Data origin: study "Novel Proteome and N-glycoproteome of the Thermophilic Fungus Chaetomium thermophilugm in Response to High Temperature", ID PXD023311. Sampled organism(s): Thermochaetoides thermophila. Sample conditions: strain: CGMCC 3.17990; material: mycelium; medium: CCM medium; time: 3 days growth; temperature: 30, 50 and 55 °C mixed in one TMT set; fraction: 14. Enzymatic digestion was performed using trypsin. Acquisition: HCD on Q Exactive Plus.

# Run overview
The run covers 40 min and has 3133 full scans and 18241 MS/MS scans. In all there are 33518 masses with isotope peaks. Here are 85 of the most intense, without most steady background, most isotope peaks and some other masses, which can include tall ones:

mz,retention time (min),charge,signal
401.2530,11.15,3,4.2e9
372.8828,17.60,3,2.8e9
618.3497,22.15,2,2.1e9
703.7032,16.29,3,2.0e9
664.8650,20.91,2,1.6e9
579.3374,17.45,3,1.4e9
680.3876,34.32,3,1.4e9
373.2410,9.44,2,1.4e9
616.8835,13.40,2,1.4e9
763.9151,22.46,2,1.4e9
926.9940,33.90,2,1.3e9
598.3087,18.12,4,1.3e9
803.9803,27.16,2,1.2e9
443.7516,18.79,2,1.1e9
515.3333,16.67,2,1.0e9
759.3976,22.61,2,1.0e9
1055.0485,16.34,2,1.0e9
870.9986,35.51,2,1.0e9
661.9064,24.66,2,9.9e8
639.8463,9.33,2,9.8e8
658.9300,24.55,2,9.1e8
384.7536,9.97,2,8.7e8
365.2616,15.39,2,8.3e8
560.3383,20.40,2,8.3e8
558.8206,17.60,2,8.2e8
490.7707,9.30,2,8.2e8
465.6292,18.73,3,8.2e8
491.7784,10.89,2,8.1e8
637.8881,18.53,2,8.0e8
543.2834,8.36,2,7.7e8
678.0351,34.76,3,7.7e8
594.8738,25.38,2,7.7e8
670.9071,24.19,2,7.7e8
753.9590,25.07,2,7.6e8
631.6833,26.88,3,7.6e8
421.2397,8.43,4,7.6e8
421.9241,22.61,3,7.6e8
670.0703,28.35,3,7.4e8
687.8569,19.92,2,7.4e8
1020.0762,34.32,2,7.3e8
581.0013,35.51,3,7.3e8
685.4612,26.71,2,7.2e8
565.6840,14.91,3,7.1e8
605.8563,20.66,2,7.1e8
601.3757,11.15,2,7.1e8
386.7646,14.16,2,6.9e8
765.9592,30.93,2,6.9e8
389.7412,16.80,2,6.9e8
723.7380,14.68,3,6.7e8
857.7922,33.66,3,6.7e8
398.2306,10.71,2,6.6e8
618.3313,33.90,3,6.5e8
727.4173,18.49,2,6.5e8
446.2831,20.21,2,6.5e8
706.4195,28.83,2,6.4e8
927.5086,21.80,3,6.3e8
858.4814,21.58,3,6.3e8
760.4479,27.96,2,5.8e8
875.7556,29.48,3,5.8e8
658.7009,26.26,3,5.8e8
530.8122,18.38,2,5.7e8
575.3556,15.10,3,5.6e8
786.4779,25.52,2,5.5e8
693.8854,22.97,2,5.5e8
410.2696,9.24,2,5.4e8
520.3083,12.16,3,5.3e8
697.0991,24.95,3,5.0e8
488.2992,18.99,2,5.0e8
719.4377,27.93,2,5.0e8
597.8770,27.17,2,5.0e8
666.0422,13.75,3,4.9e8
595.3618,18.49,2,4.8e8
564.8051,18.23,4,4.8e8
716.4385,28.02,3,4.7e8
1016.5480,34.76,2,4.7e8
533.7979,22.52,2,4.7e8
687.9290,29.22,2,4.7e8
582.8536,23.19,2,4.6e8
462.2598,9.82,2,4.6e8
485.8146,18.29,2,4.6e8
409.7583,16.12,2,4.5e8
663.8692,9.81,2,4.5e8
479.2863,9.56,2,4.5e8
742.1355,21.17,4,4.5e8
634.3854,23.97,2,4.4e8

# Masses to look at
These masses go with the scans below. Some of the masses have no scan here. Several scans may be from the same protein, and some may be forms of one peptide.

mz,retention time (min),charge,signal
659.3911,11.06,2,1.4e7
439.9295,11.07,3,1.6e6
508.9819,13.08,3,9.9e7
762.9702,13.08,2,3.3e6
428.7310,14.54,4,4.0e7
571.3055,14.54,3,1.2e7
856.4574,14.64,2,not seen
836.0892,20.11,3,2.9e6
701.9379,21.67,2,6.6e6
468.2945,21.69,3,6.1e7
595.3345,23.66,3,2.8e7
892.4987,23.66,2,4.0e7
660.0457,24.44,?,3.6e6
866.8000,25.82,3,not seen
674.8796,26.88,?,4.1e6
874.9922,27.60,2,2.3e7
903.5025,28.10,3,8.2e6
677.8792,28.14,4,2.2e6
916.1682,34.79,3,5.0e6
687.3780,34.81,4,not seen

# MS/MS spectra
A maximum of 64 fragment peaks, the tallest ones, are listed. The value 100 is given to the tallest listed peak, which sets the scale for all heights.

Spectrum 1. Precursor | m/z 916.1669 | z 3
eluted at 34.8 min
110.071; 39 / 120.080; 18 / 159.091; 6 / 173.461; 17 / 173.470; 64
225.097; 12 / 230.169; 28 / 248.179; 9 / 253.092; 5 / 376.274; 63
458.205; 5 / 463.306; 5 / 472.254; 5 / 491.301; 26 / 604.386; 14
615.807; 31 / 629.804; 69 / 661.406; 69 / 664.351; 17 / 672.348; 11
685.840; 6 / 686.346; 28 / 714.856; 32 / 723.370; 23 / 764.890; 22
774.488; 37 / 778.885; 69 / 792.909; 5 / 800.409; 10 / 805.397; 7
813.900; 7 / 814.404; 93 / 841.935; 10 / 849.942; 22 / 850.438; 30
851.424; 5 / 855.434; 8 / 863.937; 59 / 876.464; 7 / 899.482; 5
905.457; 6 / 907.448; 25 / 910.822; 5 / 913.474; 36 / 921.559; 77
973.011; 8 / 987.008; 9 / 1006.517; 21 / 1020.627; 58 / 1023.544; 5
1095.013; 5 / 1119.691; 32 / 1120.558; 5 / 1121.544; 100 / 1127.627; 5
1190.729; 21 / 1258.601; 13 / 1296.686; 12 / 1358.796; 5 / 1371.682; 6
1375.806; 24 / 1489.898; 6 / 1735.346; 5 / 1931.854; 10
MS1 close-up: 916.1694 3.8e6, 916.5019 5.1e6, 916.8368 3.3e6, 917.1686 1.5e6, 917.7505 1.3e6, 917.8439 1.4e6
Proposed peptide: (+229.16)-TEGFWGVDHLGQAVVFLGLDK(+229.16), 99%
Annotated peaks: 1121.544 is b8 | 814.404 is b13++ | 921.559 is y6 | 661.406 is y4 | 778.885 is b12++ | 629.804 is b9++ | 376.274 is y1 | 863.937 is b14++ | 1020.627 is y7 | 110.071 is Imm-H | 774.488 is y5 | 913.474 is b15++ | 1119.691 is y8 | 714.856 is b11++ | 686.346 is b10++ | 230.169 is whole tag | 491.301 is y2 | 907.448 is b6 | 1375.806 is y11 | 1190.729 is y9 | 1006.517 is b7 | 120.080 is Imm-F | 664.351 is b4 | 604.386 is y3 | 1258.601 is b9 | 225.097 is int DH-CO | 987.008 is b16++ | 805.397 is b13-H2O++ | 1371.682 is b10 | 159.091 is Imm-W | 458.205 is int WGVD | 253.092 is int DH | 1358.796 is y11-NH3

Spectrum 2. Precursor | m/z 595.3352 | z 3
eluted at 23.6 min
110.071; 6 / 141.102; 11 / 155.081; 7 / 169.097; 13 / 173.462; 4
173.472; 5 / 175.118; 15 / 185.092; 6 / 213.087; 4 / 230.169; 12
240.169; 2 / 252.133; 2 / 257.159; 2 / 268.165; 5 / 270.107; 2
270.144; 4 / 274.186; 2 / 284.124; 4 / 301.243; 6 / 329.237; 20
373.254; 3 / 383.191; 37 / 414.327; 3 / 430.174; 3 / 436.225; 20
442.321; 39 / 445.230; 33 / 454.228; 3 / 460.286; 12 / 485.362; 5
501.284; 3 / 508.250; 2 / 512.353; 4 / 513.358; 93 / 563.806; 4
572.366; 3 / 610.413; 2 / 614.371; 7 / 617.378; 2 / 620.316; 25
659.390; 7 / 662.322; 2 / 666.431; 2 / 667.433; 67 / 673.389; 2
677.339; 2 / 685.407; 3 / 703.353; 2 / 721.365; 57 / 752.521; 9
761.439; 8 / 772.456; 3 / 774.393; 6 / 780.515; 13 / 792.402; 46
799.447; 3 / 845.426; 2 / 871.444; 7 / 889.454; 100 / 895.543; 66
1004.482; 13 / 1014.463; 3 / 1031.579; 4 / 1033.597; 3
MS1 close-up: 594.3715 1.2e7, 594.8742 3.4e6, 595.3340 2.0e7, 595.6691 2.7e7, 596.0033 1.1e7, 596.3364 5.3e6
Proposed peptide: (+229.16)-VIAPGLDPATC(+57.02)SVVR, 99%
Annotated peaks: 889.454 is y8 | 513.358 is b3 | 667.433 is b5 | 895.543 is b7 | 721.365 is y6 | 792.402 is y7 | 442.321 is b2 | 383.191 is int PGLD | 445.230 is y8++ | 620.316 is y5 | 329.237 is b1 | 436.225 is y8-H2O++ | 175.118 is y1 | 169.097 is int AP | 1004.482 is y9 | 780.515 is b6 | 230.169 is whole tag | 460.286 is y4 | 141.102 is int AP-CO | 752.521 is a6 | 871.444 is y8-H2O | 155.081 is int PG | 301.243 is a1 | 774.393 is y7-H2O | 185.092 is int DP-CO | 268.165 is int PGL | 485.362 is a3 | 284.124 is int DPA | 213.087 is int DP | 270.144 is int PAT | 414.327 is a2 | 373.254 is y3 | 430.174 is int PATC(+57.02) | 703.353 is y6-H2O | 257.159 is y2-NH3 | 274.186 is y2 | 252.133 is int PAT-H2O | 610.413 is b4

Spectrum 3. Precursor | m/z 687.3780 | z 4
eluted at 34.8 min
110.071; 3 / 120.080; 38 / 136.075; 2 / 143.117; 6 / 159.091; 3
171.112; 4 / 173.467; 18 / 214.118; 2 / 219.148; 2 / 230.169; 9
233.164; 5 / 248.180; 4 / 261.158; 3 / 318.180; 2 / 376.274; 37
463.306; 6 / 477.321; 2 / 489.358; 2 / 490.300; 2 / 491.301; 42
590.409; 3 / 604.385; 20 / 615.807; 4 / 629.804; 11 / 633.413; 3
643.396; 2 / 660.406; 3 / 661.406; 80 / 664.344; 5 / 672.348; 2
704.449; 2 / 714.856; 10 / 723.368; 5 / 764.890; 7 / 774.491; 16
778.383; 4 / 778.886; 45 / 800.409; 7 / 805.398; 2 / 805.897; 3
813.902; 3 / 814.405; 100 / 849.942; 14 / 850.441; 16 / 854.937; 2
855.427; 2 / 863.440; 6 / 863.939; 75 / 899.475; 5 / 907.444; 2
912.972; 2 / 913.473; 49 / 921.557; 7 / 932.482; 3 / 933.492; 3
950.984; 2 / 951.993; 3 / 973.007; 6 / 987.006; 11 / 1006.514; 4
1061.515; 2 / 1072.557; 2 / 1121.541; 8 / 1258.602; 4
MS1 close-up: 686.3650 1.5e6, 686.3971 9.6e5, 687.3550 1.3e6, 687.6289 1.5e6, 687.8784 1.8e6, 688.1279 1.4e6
Same neutral mass as scan 1, at another charge and at about the same time. Shared peaks include that scan's b15++, b16++, y1, y2, y3, y4, y5 and y6.
Proposed peptide: (+229.16)-TEGFWGVDHLGQAVVFLGLDK(+229.16), 99%
Annotated peaks: 814.405 is b13++ | 661.406 is y4 | 863.939 is b14++ | 913.473 is b15++ | 778.886 is b12++ | 491.301 is y2 | 120.080 is Imm-F | 376.274 is y1 | 604.385 is y3 | 774.491 is y5 | 987.006 is b16++ | 629.804 is b9++ | 714.856 is b11++ | 230.169 is whole tag | 1121.541 is b8 | 921.557 is y6 | 143.117 is int LG-CO | 233.164 is int FL-CO | 664.344 is b4 | 1006.514 is b7 | 1258.602 is b9 | 171.112 is int LG | 805.897 is b13-NH3++ | 110.071 is Imm-H | 261.158 is int FL | 159.091 is Imm-W | 855.427 is b14-NH3++ | 318.180 is int FLG | 907.444 is b6 | 643.396 is y4-H2O | 854.937 is b14-H2O++ | 805.398 is b13-H2O++

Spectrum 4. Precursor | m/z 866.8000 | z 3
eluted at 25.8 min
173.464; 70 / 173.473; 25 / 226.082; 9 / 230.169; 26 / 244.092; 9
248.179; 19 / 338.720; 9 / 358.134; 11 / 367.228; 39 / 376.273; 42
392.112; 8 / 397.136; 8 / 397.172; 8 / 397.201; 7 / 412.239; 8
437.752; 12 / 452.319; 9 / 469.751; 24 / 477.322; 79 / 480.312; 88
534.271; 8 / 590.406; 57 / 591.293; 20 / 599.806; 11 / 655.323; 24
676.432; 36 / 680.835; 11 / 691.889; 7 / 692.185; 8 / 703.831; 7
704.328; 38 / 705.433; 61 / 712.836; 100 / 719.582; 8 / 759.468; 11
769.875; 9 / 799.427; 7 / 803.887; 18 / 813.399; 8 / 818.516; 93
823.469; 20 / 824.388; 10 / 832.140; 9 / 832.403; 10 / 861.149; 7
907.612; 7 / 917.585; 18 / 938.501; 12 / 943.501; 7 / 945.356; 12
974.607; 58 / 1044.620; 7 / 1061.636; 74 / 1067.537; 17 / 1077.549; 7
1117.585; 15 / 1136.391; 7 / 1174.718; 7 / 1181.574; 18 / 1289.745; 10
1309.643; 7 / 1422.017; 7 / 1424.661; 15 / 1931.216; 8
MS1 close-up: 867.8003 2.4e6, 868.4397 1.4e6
Proposed peptide: (+229.16)-HLPVM(+15.99)DENQDISGVLDITK(+229.16), 99%
Annotated peaks: 712.836 is b10++ | 818.516 is y5 | 480.312 is b2 | 477.322 is y2 | 1061.636 is y8 | 705.433 is y4 | 974.607 is y7 | 590.406 is y3 | 376.273 is y1 | 367.228 is b1 | 704.328 is b10-NH3++ | 676.432 is b4 | 230.169 is whole tag | 469.751 is b6++ | 655.323 is b9++ | 823.469 is b5 | 591.293 is b8++ | 917.585 is y6 | 1181.574 is b8 | 803.887 is b12-H2O++ | 1067.537 is b7 | 1424.661 is b10 | 1117.585 is b8-CH4SO | 938.501 is b6 | 759.468 is b5-CH4SO | 358.134 is int NQD | 832.403 is b13-H2O++ | 1289.745 is y10 | 338.720 is b4++ | 226.082 is int EN-H2O | 244.092 is int EN | 452.319 is a2 | 392.112 is int M(+15.99)DE | 534.271 is b7++ | 412.239 is b5++ | 1309.643 is b9 | 1044.620 is y8-NH3 | 1174.718 is y9 | 703.831 is b10-H2O++

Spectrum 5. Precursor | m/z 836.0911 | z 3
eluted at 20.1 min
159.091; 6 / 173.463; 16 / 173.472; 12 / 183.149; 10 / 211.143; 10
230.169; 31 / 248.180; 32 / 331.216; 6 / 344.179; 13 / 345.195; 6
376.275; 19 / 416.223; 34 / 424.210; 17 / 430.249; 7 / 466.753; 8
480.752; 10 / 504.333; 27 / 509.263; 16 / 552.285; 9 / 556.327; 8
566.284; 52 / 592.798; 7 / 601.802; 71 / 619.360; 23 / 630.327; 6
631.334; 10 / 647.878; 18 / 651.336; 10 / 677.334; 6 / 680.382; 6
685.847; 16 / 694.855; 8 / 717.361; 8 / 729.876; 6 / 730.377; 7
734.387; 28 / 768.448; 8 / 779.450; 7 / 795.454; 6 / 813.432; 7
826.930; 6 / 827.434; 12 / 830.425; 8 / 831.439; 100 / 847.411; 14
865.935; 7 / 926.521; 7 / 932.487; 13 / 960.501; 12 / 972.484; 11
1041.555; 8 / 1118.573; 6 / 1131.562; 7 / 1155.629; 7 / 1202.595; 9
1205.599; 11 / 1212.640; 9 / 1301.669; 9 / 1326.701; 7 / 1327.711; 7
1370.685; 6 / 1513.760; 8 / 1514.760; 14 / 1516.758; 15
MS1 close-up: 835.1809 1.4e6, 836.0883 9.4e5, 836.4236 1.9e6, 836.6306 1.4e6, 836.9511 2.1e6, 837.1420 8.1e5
Proposed peptide: (+229.16)-TYHSEIGNAVSWTPN(+0.98)DQK(+229.16), 99%
Annotated peaks: 831.439 is y5 | 601.802 is b9++ | 566.284 is b8++ | 416.223 is y5++ | 230.169 is whole tag | 734.387 is y4 | 504.333 is y2 | 619.360 is y3 | 376.275 is y1 | 424.210 is b5++ | 685.847 is b11-H2O++ | 509.263 is b7++ | 847.411 is b5 | 932.487 is y6 | 960.501 is b6 | 1205.599 is y8 | 651.336 is b10++ | 631.334 is b3 | 480.752 is b6++ | 1301.669 is b10 | 1202.595 is b9 | 717.361 is y4-NH3 | 694.855 is b11++ | 830.425 is y13++ | 813.432 is y5-H2O | 1131.562 is b8 | 592.798 is b9-H2O++ | 1370.685 is b11-H2O | 331.216 is b1 | 1118.573 is y7 | 159.091 is Imm-W

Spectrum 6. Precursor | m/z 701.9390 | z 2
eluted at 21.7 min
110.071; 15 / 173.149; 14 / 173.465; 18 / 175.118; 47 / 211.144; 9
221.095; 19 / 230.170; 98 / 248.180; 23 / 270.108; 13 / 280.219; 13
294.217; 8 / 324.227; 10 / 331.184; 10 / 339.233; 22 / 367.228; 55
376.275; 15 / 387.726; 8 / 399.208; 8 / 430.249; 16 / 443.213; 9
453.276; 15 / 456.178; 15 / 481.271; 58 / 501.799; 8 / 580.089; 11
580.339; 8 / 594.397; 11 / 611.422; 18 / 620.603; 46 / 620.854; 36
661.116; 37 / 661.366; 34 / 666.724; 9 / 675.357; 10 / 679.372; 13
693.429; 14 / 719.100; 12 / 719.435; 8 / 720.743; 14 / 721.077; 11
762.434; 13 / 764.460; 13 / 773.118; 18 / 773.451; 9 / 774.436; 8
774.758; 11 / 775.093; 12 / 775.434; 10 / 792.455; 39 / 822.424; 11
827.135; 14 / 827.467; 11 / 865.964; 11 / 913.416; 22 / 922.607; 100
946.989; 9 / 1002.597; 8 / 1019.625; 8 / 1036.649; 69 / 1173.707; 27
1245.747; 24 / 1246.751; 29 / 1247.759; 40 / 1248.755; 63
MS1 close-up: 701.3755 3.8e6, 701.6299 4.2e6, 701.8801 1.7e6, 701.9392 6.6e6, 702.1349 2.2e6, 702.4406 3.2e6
Proposed peptide: (+229.16)-HNPTIPILLR, 99%
Annotated peaks: 922.607 is y8 | 230.170 is whole tag | 1036.649 is y9 | 481.271 is b2 | 367.228 is b1 | 175.118 is y1 | 792.455 is b5 | 661.366 is b4-H2O | 339.233 is a1 | 611.422 is y5 | 453.276 is a2 | 110.071 is Imm-H | 693.429 is precursor-NH3++ | 764.460 is a5 | 679.372 is b4 | 594.397 is y5-NH3 | 775.434 is b5-NH3 | 324.227 is int IPI | 1019.625 is y9-NH3 | 1002.597 is b7 | 501.799 is b7++ | 387.726 is b5-H2O++

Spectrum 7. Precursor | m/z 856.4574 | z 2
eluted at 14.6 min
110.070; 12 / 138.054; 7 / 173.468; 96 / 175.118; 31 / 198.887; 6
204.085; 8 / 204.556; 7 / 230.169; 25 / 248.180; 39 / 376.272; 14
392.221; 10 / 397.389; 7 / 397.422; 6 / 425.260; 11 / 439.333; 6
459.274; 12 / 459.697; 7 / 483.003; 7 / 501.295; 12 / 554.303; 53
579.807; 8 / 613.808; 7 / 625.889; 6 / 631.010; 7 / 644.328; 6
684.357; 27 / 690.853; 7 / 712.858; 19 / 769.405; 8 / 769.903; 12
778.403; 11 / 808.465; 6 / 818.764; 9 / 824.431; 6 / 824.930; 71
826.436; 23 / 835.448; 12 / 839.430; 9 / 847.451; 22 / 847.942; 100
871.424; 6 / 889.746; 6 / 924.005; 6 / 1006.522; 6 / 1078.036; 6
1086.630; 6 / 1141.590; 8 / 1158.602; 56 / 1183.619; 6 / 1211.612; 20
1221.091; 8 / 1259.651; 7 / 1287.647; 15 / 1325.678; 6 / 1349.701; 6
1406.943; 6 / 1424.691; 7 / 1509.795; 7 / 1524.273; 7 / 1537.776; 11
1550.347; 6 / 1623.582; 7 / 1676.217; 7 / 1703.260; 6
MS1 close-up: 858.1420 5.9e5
Proposed peptide: (+229.16)-DRPLQGFDEHIR, 95%
Annotated peaks: 847.942 is precursor-NH3++ | 1158.602 is b8 | 554.303 is y4 | 175.118 is y1 | 684.357 is y11++ | 230.169 is whole tag | 847.451 is precursor-H2O++ | 1211.612 is y10 | 712.858 is b10++ | 1287.647 is b9 | 501.295 is b2 | 110.070 is Imm-H | 769.903 is b11++ isotope | 425.260 is y3 | 579.807 is b8++ | 769.405 is b11++ | 1141.590 is b8-NH3 | 1259.651 is a9 | 644.328 is b9++ | 1349.701 is y11-H2O

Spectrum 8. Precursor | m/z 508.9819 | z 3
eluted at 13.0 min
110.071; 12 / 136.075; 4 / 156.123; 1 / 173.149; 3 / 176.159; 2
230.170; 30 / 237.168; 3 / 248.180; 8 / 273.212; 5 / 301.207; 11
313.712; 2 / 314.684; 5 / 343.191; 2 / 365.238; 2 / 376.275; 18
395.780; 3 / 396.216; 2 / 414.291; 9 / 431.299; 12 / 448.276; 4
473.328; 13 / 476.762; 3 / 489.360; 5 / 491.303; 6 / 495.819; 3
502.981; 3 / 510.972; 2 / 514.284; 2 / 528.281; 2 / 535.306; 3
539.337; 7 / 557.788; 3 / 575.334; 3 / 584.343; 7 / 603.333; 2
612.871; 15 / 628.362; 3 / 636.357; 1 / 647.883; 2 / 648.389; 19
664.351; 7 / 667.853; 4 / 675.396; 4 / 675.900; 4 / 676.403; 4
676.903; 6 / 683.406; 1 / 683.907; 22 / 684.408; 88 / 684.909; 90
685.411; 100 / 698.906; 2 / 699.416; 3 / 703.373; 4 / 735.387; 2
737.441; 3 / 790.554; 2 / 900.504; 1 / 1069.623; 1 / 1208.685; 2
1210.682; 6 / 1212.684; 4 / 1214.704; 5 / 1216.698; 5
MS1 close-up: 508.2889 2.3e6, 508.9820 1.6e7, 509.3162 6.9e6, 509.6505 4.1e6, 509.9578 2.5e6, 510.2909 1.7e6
Proposed peptide: (+229.16)-AFSEAGK(+229.16)K(+229.16), 99%
Annotated peaks: 230.170 is whole tag | 376.275 is y1 | 612.871 is y7++ | 431.299 is y4++ | 301.207 is b1 | 539.337 is y6++ | 664.351 is b4 | 273.212 is a1 | 448.276 is b2 | 502.981 is precursor-H2O+++ | 575.334 is b7++ | 495.819 is y5++ | 395.780 is y3++ | 535.306 is b3 | 790.554 is y3 | 735.387 is b5 | 636.357 is a4

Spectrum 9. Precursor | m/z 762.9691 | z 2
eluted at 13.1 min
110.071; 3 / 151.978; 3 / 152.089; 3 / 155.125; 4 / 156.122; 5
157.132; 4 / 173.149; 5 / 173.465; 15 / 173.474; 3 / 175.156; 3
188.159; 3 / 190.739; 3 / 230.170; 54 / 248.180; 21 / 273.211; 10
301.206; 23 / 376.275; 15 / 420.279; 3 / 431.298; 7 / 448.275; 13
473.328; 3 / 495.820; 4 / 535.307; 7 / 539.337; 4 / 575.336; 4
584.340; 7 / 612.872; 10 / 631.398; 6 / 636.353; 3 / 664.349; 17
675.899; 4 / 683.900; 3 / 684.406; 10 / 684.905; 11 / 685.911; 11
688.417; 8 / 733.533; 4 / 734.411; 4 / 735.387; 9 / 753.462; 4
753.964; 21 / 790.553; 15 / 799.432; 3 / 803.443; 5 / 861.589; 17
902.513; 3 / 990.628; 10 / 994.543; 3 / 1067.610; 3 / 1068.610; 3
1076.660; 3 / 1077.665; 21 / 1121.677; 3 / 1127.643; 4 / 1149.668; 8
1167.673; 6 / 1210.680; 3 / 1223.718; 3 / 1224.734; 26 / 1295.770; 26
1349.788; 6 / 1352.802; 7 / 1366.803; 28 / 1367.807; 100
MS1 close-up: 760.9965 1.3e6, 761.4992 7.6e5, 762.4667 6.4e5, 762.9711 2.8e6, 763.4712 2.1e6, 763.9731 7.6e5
The same neutral mass as scan 8, at another charge and at about the same time. Recurring here: scan 8's b5, b7++, y1, y3, y4++, y5++, y6++ and y7++.
Proposed peptide: (+229.16)-AFSEAGK(+229.16)K(+229.16), 99%
Annotated peaks: 230.170 is whole tag | 1224.734 is y7 | 301.206 is b1 | 753.964 is precursor-H2O++ | 1077.665 is y6 | 861.589 is y4 | 664.349 is b4 | 790.553 is y3 | 376.275 is y1 | 448.275 is b2 | 612.872 is y7++ | 273.211 is a1 | 990.628 is y5 | 735.387 is b5 | 1149.668 is b7 | 535.307 is b3 | 431.298 is y4++ | 575.336 is b7++ | 495.820 is y5++ | 539.337 is y6++ | 733.533 is y2 | 420.279 is a2 | 636.353 is a4 | 1121.677 is a7

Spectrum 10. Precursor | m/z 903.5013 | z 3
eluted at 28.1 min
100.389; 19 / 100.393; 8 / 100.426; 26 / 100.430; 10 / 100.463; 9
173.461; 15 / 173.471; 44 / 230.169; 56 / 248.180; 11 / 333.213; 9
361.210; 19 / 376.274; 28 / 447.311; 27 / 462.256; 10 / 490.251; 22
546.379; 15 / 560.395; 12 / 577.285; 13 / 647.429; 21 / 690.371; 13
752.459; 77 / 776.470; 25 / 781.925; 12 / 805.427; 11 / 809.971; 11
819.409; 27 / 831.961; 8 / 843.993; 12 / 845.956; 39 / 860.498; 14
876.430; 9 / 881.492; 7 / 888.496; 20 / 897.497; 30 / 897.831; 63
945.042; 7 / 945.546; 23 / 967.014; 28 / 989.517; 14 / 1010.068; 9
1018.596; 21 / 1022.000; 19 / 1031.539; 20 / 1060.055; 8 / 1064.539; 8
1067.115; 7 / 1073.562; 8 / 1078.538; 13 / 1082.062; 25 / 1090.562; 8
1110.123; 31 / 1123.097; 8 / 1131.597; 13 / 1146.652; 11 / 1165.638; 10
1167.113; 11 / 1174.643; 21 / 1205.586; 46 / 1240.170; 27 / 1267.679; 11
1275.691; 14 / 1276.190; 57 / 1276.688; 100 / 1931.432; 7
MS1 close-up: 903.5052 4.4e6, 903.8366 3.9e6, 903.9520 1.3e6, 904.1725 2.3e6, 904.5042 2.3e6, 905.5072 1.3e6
Proposed peptide: (+229.16)-MESLEGLTDK(+229.16)QIEETVAK(+229.16), 99%
Annotated peaks: 752.459 is y9++ | 897.831 is precursor-NH3+++ | 230.169 is whole tag | 1205.586 is b9 | 845.956 is b11++ | 1110.123 is y16++ | 897.497 is precursor-H2O+++ | 376.274 is y1 | 967.014 is b13++ | 447.311 is y2 | 819.409 is b5 | 1082.062 is b15++ | 776.470 is y5 | 945.546 is y13++ | 490.251 is b2 | 647.429 is y4 | 1174.643 is y17++ | 1018.596 is y7 | 1031.539 is b14++ | 361.210 is b1 | 546.379 is y3 | 860.498 is y11++ | 989.517 is b7 | 577.285 is b3 | 690.371 is b4 | 1131.597 is b16++ | 781.925 is b10++ | 1167.113 is b17++ | 809.971 is y10++ | 1146.652 is y8 | 462.256 is a2 | 1165.638 is y17-H2O++ | 876.430 is b6 | 1010.068 is y14++ | 333.213 is a1 | 1090.562 is b8

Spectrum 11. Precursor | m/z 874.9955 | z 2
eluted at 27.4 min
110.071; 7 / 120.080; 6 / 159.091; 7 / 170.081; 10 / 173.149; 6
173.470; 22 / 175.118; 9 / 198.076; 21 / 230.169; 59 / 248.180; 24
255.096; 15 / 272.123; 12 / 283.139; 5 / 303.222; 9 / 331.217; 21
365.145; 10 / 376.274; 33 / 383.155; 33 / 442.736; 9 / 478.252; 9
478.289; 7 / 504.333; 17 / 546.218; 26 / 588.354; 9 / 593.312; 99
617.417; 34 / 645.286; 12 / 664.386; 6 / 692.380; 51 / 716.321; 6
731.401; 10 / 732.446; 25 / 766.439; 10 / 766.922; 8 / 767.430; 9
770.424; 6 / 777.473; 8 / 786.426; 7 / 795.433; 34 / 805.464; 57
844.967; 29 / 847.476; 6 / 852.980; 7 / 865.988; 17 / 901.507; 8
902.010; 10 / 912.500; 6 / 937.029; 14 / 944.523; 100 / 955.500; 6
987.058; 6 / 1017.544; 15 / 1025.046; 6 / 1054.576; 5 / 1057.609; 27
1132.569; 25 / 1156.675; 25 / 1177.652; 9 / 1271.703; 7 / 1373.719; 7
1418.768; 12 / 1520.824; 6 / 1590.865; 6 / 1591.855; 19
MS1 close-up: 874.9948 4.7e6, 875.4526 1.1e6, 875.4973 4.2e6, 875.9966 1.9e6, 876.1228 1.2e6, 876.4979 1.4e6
Proposed peptide: (+229.16)-TFDVLPDDIQK(+229.16), 99%
Annotated peaks: 944.523 is y6 | 593.312 is b3 | 230.169 is whole tag | 805.464 is b5 | 692.380 is b4 | 617.417 is y3 | 376.274 is y1 | 1057.609 is y7 | 1156.675 is y8 | 732.446 is y4 | 1132.569 is b8 | 331.217 is b1 | 865.988 is precursor-H2O++ | 504.333 is y2 | 1017.544 is b7 | 1418.768 is y10 | 303.222 is a1 | 777.473 is a5 | 1271.703 is y9 | 478.289 is b2 | 1373.719 is b10 | 664.386 is a4 | 120.080 is Imm-F | 847.476 is y5

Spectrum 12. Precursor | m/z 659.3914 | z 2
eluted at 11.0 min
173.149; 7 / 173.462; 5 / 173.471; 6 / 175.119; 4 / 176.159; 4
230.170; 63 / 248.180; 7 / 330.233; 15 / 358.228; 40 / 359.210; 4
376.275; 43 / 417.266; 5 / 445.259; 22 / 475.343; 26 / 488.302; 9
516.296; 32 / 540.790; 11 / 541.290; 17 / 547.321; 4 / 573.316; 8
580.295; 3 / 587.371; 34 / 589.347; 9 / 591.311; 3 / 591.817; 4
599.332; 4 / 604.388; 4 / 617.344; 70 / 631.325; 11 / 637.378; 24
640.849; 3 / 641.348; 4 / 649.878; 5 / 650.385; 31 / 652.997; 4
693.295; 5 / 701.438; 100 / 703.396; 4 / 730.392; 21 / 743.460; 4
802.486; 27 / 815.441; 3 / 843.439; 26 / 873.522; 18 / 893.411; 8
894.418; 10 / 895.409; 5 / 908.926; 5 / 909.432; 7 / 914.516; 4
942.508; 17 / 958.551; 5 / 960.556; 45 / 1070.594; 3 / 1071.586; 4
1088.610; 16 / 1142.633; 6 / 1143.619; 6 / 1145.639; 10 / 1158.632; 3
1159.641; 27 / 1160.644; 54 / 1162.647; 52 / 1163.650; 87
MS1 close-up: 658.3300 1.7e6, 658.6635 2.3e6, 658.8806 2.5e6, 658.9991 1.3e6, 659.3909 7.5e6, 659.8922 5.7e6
Proposed peptide: (+229.16)-QSATPEVK(+229.16), 99%
Annotated peaks: 701.438 is y4 | 617.344 is b4 | 230.170 is whole tag | 960.556 is y7 | 376.275 is y1 | 358.228 is b1 | 516.296 is b3 | 650.385 is precursor-H2O++ | 802.486 is y5 | 475.343 is y2 | 843.439 is b6 | 445.259 is b2 | 873.522 is y6 | 942.508 is b7 | 330.233 is a1 | 589.347 is a4 | 488.302 is a3 | 417.266 is a2 | 604.388 is y3 | 599.332 is b4-H2O | 914.516 is a7 | 815.441 is a6

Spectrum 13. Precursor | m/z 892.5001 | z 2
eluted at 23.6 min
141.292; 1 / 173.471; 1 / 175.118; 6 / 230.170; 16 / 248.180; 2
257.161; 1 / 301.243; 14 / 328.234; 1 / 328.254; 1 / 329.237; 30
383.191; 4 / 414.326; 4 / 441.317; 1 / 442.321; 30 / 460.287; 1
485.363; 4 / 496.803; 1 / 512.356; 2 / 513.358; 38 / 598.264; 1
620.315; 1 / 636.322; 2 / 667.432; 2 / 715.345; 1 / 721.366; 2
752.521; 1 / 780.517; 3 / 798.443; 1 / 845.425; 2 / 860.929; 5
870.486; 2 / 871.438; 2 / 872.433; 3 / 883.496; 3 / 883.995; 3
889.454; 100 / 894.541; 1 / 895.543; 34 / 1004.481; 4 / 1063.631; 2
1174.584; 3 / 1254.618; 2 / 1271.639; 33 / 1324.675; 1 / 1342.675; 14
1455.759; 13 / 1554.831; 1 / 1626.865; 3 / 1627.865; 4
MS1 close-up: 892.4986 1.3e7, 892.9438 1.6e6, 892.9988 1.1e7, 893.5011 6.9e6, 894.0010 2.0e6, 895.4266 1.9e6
Same neutral mass as scan 2, at another charge and at about the same time. The peaks in common include that scan's b6, b7, y1, y4, y5, y6, y8 and y9.
Proposed peptide: (+229.16)-VIAPGLDPATC(+57.02)SVVR, 99%
Annotated peaks: 889.454 is y8 | 513.358 is b3 | 895.543 is b7 | 1271.639 is y12 | 442.321 is b2 | 329.237 is b1 | 230.170 is whole tag | 1342.675 is y13 | 301.243 is a1 | 1455.759 is y14 | 175.118 is y1 | 414.326 is a2 | 383.191 is int PGLD | 1004.481 is y9 | 485.363 is a3 | 883.995 is precursor-H2O++ isotope | 872.433 is y8-NH3 | 1174.584 is y11 | 780.517 is b6 | 883.496 is precursor-H2O++ | 636.322 is y12++ | 667.432 is b5 | 871.438 is y8-H2O | 1254.618 is y12-NH3 | 721.366 is y6 | 1063.631 is b9 | 1324.675 is y13-H2O | 752.521 is a6 | 257.161 is y2-NH3 | 460.287 is y4 | 620.315 is y5

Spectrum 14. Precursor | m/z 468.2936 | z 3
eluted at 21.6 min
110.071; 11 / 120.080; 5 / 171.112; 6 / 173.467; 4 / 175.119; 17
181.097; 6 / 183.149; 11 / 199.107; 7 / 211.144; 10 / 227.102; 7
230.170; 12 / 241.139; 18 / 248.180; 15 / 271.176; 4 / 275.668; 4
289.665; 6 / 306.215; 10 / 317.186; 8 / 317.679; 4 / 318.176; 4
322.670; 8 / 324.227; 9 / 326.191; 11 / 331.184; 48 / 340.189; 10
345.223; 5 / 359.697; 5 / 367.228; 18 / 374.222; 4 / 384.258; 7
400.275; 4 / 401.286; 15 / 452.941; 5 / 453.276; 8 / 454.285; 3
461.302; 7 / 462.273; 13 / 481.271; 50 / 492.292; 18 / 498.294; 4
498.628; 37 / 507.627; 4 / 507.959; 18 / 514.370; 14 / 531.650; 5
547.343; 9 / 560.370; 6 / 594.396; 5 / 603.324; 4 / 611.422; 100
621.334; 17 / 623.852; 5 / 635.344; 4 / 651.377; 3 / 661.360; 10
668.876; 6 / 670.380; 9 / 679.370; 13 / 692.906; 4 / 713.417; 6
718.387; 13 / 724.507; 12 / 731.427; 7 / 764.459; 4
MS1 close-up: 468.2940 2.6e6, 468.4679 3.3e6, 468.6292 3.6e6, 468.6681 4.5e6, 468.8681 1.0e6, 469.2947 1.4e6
Same neutral mass as scan 6, at another charge and at about the same time. The peaks in common include scan 6's b1, b2, b4, y1 and y5.
Proposed peptide: (+229.16)-HNPTIPILLR, 99%
Annotated peaks: 611.422 is y5 | 481.271 is b2 | 331.184 is b4-H2O++ | 367.228 is b1 | 241.139 is b2++ | 175.119 is y1 | 401.286 is y3 | 514.370 is y4 | 679.370 is b4 | 230.170 is whole tag | 724.507 is y6 | 110.071 is Imm-H | 183.149 is int IP-CO | 340.189 is b4++ | 211.144 is int IP | 661.360 is b4-H2O | 306.215 is y5++ | 324.227 is int IPI | 453.276 is a2 | 199.107 is int PT | 384.258 is y3-NH3 | 171.112 is int PT-CO | 289.665 is b3++ | 181.097 is int PT-H2O | 594.396 is y5-NH3 | 271.176 is y2-NH3 | 651.377 is a4

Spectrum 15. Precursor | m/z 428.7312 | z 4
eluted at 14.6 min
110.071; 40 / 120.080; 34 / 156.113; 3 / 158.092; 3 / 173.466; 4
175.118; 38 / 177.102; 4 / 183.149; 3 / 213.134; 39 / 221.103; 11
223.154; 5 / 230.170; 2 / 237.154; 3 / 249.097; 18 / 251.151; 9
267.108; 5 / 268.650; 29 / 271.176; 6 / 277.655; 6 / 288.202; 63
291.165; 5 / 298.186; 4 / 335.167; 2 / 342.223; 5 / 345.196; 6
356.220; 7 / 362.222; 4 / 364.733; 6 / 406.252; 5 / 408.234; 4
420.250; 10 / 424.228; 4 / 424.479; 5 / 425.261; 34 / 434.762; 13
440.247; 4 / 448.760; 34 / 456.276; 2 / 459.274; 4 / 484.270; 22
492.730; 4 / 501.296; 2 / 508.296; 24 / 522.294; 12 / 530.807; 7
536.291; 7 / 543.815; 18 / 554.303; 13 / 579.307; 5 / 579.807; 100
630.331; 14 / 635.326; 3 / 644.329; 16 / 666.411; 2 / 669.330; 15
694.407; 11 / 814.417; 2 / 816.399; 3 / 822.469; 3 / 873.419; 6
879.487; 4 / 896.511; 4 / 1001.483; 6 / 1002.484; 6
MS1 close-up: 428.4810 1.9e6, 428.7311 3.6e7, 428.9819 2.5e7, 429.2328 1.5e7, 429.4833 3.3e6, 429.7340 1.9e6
The same neutral mass as scan 7, at another charge and at about the same time. Recurring here: that scan's b2, b8++, b9++, y1, y3 and y4.
Proposed peptide: (+229.16)-DRPLQGFDEHIR, 99%
Annotated peaks: 579.807 is b8++ | 288.202 is y2 | 110.071 is Imm-H | 213.134 is y3++ | 175.118 is y1 | 120.080 is Imm-F | 448.760 is b6++ | 425.261 is y3 | 268.650 is y4-H2O++ | 484.270 is b2-NH3 | 249.097 is int EH-H2O | 644.329 is b9++ | 669.330 is y5 | 554.303 is y4 | 522.294 is b7++ | 694.407 is b4-NH3 | 420.250 is b5++ | 251.151 is b2++ | 536.291 is y4-H2O | 356.220 is b4++ | 1002.484 is y8 isotope | 1001.483 is y8 | 873.419 is y7 | 345.196 is b1 | 271.176 is y2-NH3 | 277.655 is y4++ | 424.479 is precursor-NH3++++ | 267.108 is int EH | 291.165 is b3-NH3++ | 440.247 is b6-NH3++ | 424.228 is precursor-H2O++++ | 492.730 is y8-NH3++ | 408.234 is y3-NH3 | 879.487 is b6-NH3 | 896.511 is b6 | 158.092 is y1-NH3 | 816.399 is y6 | 635.326 is b9-H2O++ | 822.469 is b5-NH3 | 230.170 is whole tag | 335.167 is y5++ | 501.296 is b2

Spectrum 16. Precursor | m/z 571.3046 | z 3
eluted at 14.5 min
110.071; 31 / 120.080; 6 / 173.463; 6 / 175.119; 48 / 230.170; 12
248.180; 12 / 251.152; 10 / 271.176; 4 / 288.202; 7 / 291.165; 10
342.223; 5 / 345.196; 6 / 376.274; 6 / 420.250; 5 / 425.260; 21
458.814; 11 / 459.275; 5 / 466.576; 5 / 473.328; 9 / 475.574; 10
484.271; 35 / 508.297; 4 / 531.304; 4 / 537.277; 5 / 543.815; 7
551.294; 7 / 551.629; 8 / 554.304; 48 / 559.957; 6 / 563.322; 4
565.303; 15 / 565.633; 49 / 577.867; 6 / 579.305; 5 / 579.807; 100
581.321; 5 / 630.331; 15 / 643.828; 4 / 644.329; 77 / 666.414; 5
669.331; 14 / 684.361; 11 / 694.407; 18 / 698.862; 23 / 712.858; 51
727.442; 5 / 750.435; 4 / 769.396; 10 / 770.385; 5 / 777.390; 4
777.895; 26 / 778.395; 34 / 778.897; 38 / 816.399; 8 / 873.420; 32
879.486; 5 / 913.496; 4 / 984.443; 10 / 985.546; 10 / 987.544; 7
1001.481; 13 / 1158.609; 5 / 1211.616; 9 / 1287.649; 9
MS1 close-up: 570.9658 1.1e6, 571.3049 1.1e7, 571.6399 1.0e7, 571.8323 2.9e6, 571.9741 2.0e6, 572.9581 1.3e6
Same neutral mass as scan 15, in a different charge state and at about the same time. Shared peaks include scan 15's y1, y2, y3, y4, y5, y6, y7 and y8.
Proposed peptide: (+229.16)-DRPLQGFDEHIR, 99%
Annotated peaks: 579.807 is b8++ | 644.329 is b9++ | 712.858 is b10++ | 565.633 is precursor-NH3+++ | 175.119 is y1 | 554.304 is y4 | 484.271 is b2-NH3 | 873.420 is y7 | 110.071 is Imm-H | 425.260 is y3 | 694.407 is b4-NH3 | 565.303 is precursor-H2O+++ | 669.331 is y5 | 1001.481 is y8 | 230.170 is whole tag | 684.361 is y11++ | 291.165 is b3-NH3++ | 769.396 is b11++ | 984.443 is y8-NH3 | 251.152 is b2++ | 1287.649 is b9 | 1211.616 is y10 | 816.399 is y6 | 288.202 is y2 | 345.196 is b1 | 120.080 is Imm-F | 537.277 is y4-NH3 | 420.250 is b5++ | 581.321 is b3-NH3 | 879.486 is b6-NH3 | 1158.609 is b8 | 271.176 is y2-NH3

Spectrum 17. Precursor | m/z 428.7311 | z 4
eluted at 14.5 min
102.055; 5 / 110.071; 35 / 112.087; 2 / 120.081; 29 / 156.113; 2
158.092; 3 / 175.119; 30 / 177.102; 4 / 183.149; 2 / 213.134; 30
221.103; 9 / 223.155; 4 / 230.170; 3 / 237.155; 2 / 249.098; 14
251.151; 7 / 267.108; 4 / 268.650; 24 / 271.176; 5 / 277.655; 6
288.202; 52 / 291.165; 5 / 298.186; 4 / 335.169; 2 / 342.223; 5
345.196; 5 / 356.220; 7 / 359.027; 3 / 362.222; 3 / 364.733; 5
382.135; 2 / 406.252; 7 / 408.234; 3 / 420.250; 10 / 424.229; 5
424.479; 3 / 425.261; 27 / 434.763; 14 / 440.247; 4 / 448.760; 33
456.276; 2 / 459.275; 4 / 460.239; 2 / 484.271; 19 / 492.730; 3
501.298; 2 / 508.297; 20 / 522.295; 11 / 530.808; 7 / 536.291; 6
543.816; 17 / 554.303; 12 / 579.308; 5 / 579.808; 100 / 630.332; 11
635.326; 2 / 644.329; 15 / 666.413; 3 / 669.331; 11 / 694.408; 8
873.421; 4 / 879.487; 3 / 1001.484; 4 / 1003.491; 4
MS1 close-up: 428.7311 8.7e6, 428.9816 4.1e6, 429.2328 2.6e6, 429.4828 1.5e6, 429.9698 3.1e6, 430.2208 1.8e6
Same precursor as scan 15 and at about the same time. Shared peaks include that scan's y3, y3++, y4, y4++, y5, y5++, y7 and y8.
Proposed peptide: (+229.16)-DRPLQGFDEHIR, 99%
Annotated peaks: 579.808 is b8++ | 288.202 is y2 | 110.071 is Imm-H | 448.760 is b6++ | 213.134 is y3++ | 175.119 is y1 | 120.081 is Imm-F | 425.261 is y3 | 268.650 is y4-H2O++ | 484.271 is b2-NH3 | 644.329 is b9++ | 249.098 is int EH-H2O | 554.303 is y4 | 669.331 is y5 | 522.295 is b7++ | 420.250 is b5++ | 694.408 is b4-NH3 | 251.151 is b2++ | 356.220 is b4++ | 277.655 is y4++ | 536.291 is y4-H2O | 345.196 is b1 | 102.055 is Imm-E | 271.176 is y2-NH3 | 291.165 is b3-NH3++ | 424.229 is precursor-H2O++++ | 873.421 is y7 | 1001.484 is y8 | 440.247 is b6-NH3++ | 267.108 is int EH | 408.234 is y3-NH3 | 158.092 is y1-NH3 | 492.730 is y8-NH3++ | 424.479 is precursor-NH3++++ | 879.487 is b6-NH3 | 230.170 is whole tag | 335.169 is y5++ | 501.298 is b2 | 382.135 is int DEH | 112.087 is Imm-R-NH3 | 635.326 is b9-H2O++

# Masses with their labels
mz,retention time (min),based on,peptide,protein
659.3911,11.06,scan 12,(+229.16)-QSATPEVK(+229.16),Glutathione S-transferase kappa (G0RZH4)
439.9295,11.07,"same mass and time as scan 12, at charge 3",(+229.16)-QSATPEVK(+229.16),Glutathione S-transferase kappa (G0RZH4)
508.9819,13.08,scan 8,(+229.16)-AFSEAGK(+229.16)K(+229.16),Methyltransferase-like protein (G0SFV0)
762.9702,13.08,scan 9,(+229.16)-AFSEAGK(+229.16)K(+229.16),Methyltransferase-like protein (G0SFV0)
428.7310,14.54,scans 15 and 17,(+229.16)-DRPLQGFDEHIR,Putative 40S ribosomal protein (G0S2Y0)
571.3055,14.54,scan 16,(+229.16)-DRPLQGFDEHIR,Putative 40S ribosomal protein (G0S2Y0)
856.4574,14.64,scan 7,(+229.16)-DRPLQGFDEHIR,Putative 40S ribosomal protein (G0S2Y0)
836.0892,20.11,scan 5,(+229.16)-TYHSEIGNAVSWTPN(+0.98)DQK(+229.16),Methyltransferase-like protein (G0SFV0)
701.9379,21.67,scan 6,(+229.16)-HNPTIPILLR,NADH dehydrogenase-like protein (G0S1P3)
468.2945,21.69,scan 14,(+229.16)-HNPTIPILLR,NADH dehydrogenase-like protein (G0S1P3)
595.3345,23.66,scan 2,(+229.16)-VIAPGLDPATC(+57.02)SVVR,Putative 40S ribosomal protein (G0S2Y0)
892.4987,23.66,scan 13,(+229.16)-VIAPGLDPATC(+57.02)SVVR,Putative 40S ribosomal protein (G0S2Y0)
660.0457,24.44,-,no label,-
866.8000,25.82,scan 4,(+229.16)-HLPVM(+15.99)DENQDISGVLDITK(+229.16),Putative 40S ribosomal protein (G0S2Y0)
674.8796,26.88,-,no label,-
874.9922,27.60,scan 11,(+229.16)-TFDVLPDDIQK(+229.16),Methyltransferase-like protein (G0SFV0)
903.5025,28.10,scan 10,(+229.16)-MESLEGLTDK(+229.16)QIEETVAK(+229.16),NADH dehydrogenase-like protein (G0S1P3)
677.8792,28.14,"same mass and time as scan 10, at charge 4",(+229.16)-MESLEGLTDK(+229.16)QIEETVAK(+229.16),NADH dehydrogenase-like protein (G0S1P3)
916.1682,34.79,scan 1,(+229.16)-TEGFWGVDHLGQAVVFLGLDK(+229.16),Glutathione S-transferase kappa (G0RZH4)
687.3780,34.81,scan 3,(+229.16)-TEGFWGVDHLGQAVVFLGLDK(+229.16),Glutathione S-transferase kappa (G0RZH4)

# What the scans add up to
- Scans 1, 3 and 12: 2 peptides of Glutathione S-transferase kappa (CTHT_0002970, G0RZH4, Chaetomium thermophilum). These scans cover residues 157-164 and 194-214 of its 224 residues.
- Scans 2, 4, 7, 13, 15, 16 and 17: 3 peptides of Putative 40S ribosomal protein (CTHT_0018890, G0S2Y0, Chaetomium thermophilum). These scans cover residues 180-198, 306-320 and 945-956 of its 1118 residues.
- Scans 5, 8, 9 and 11: 3 peptides of Methyltransferase-like protein (CTHT_0072220, G0SFV0, Chaetomium thermophilum). These scans cover residues 68-85, 236-243 and 247-257 of its 353 residues.
- Scans 6, 10 and 14: 2 peptides of NADH dehydrogenase-like protein (CTHT_0014320, G0S1P3, Chaetomium thermophilum). These scans cover residues 42-51 and 72-89 of its 96 residues.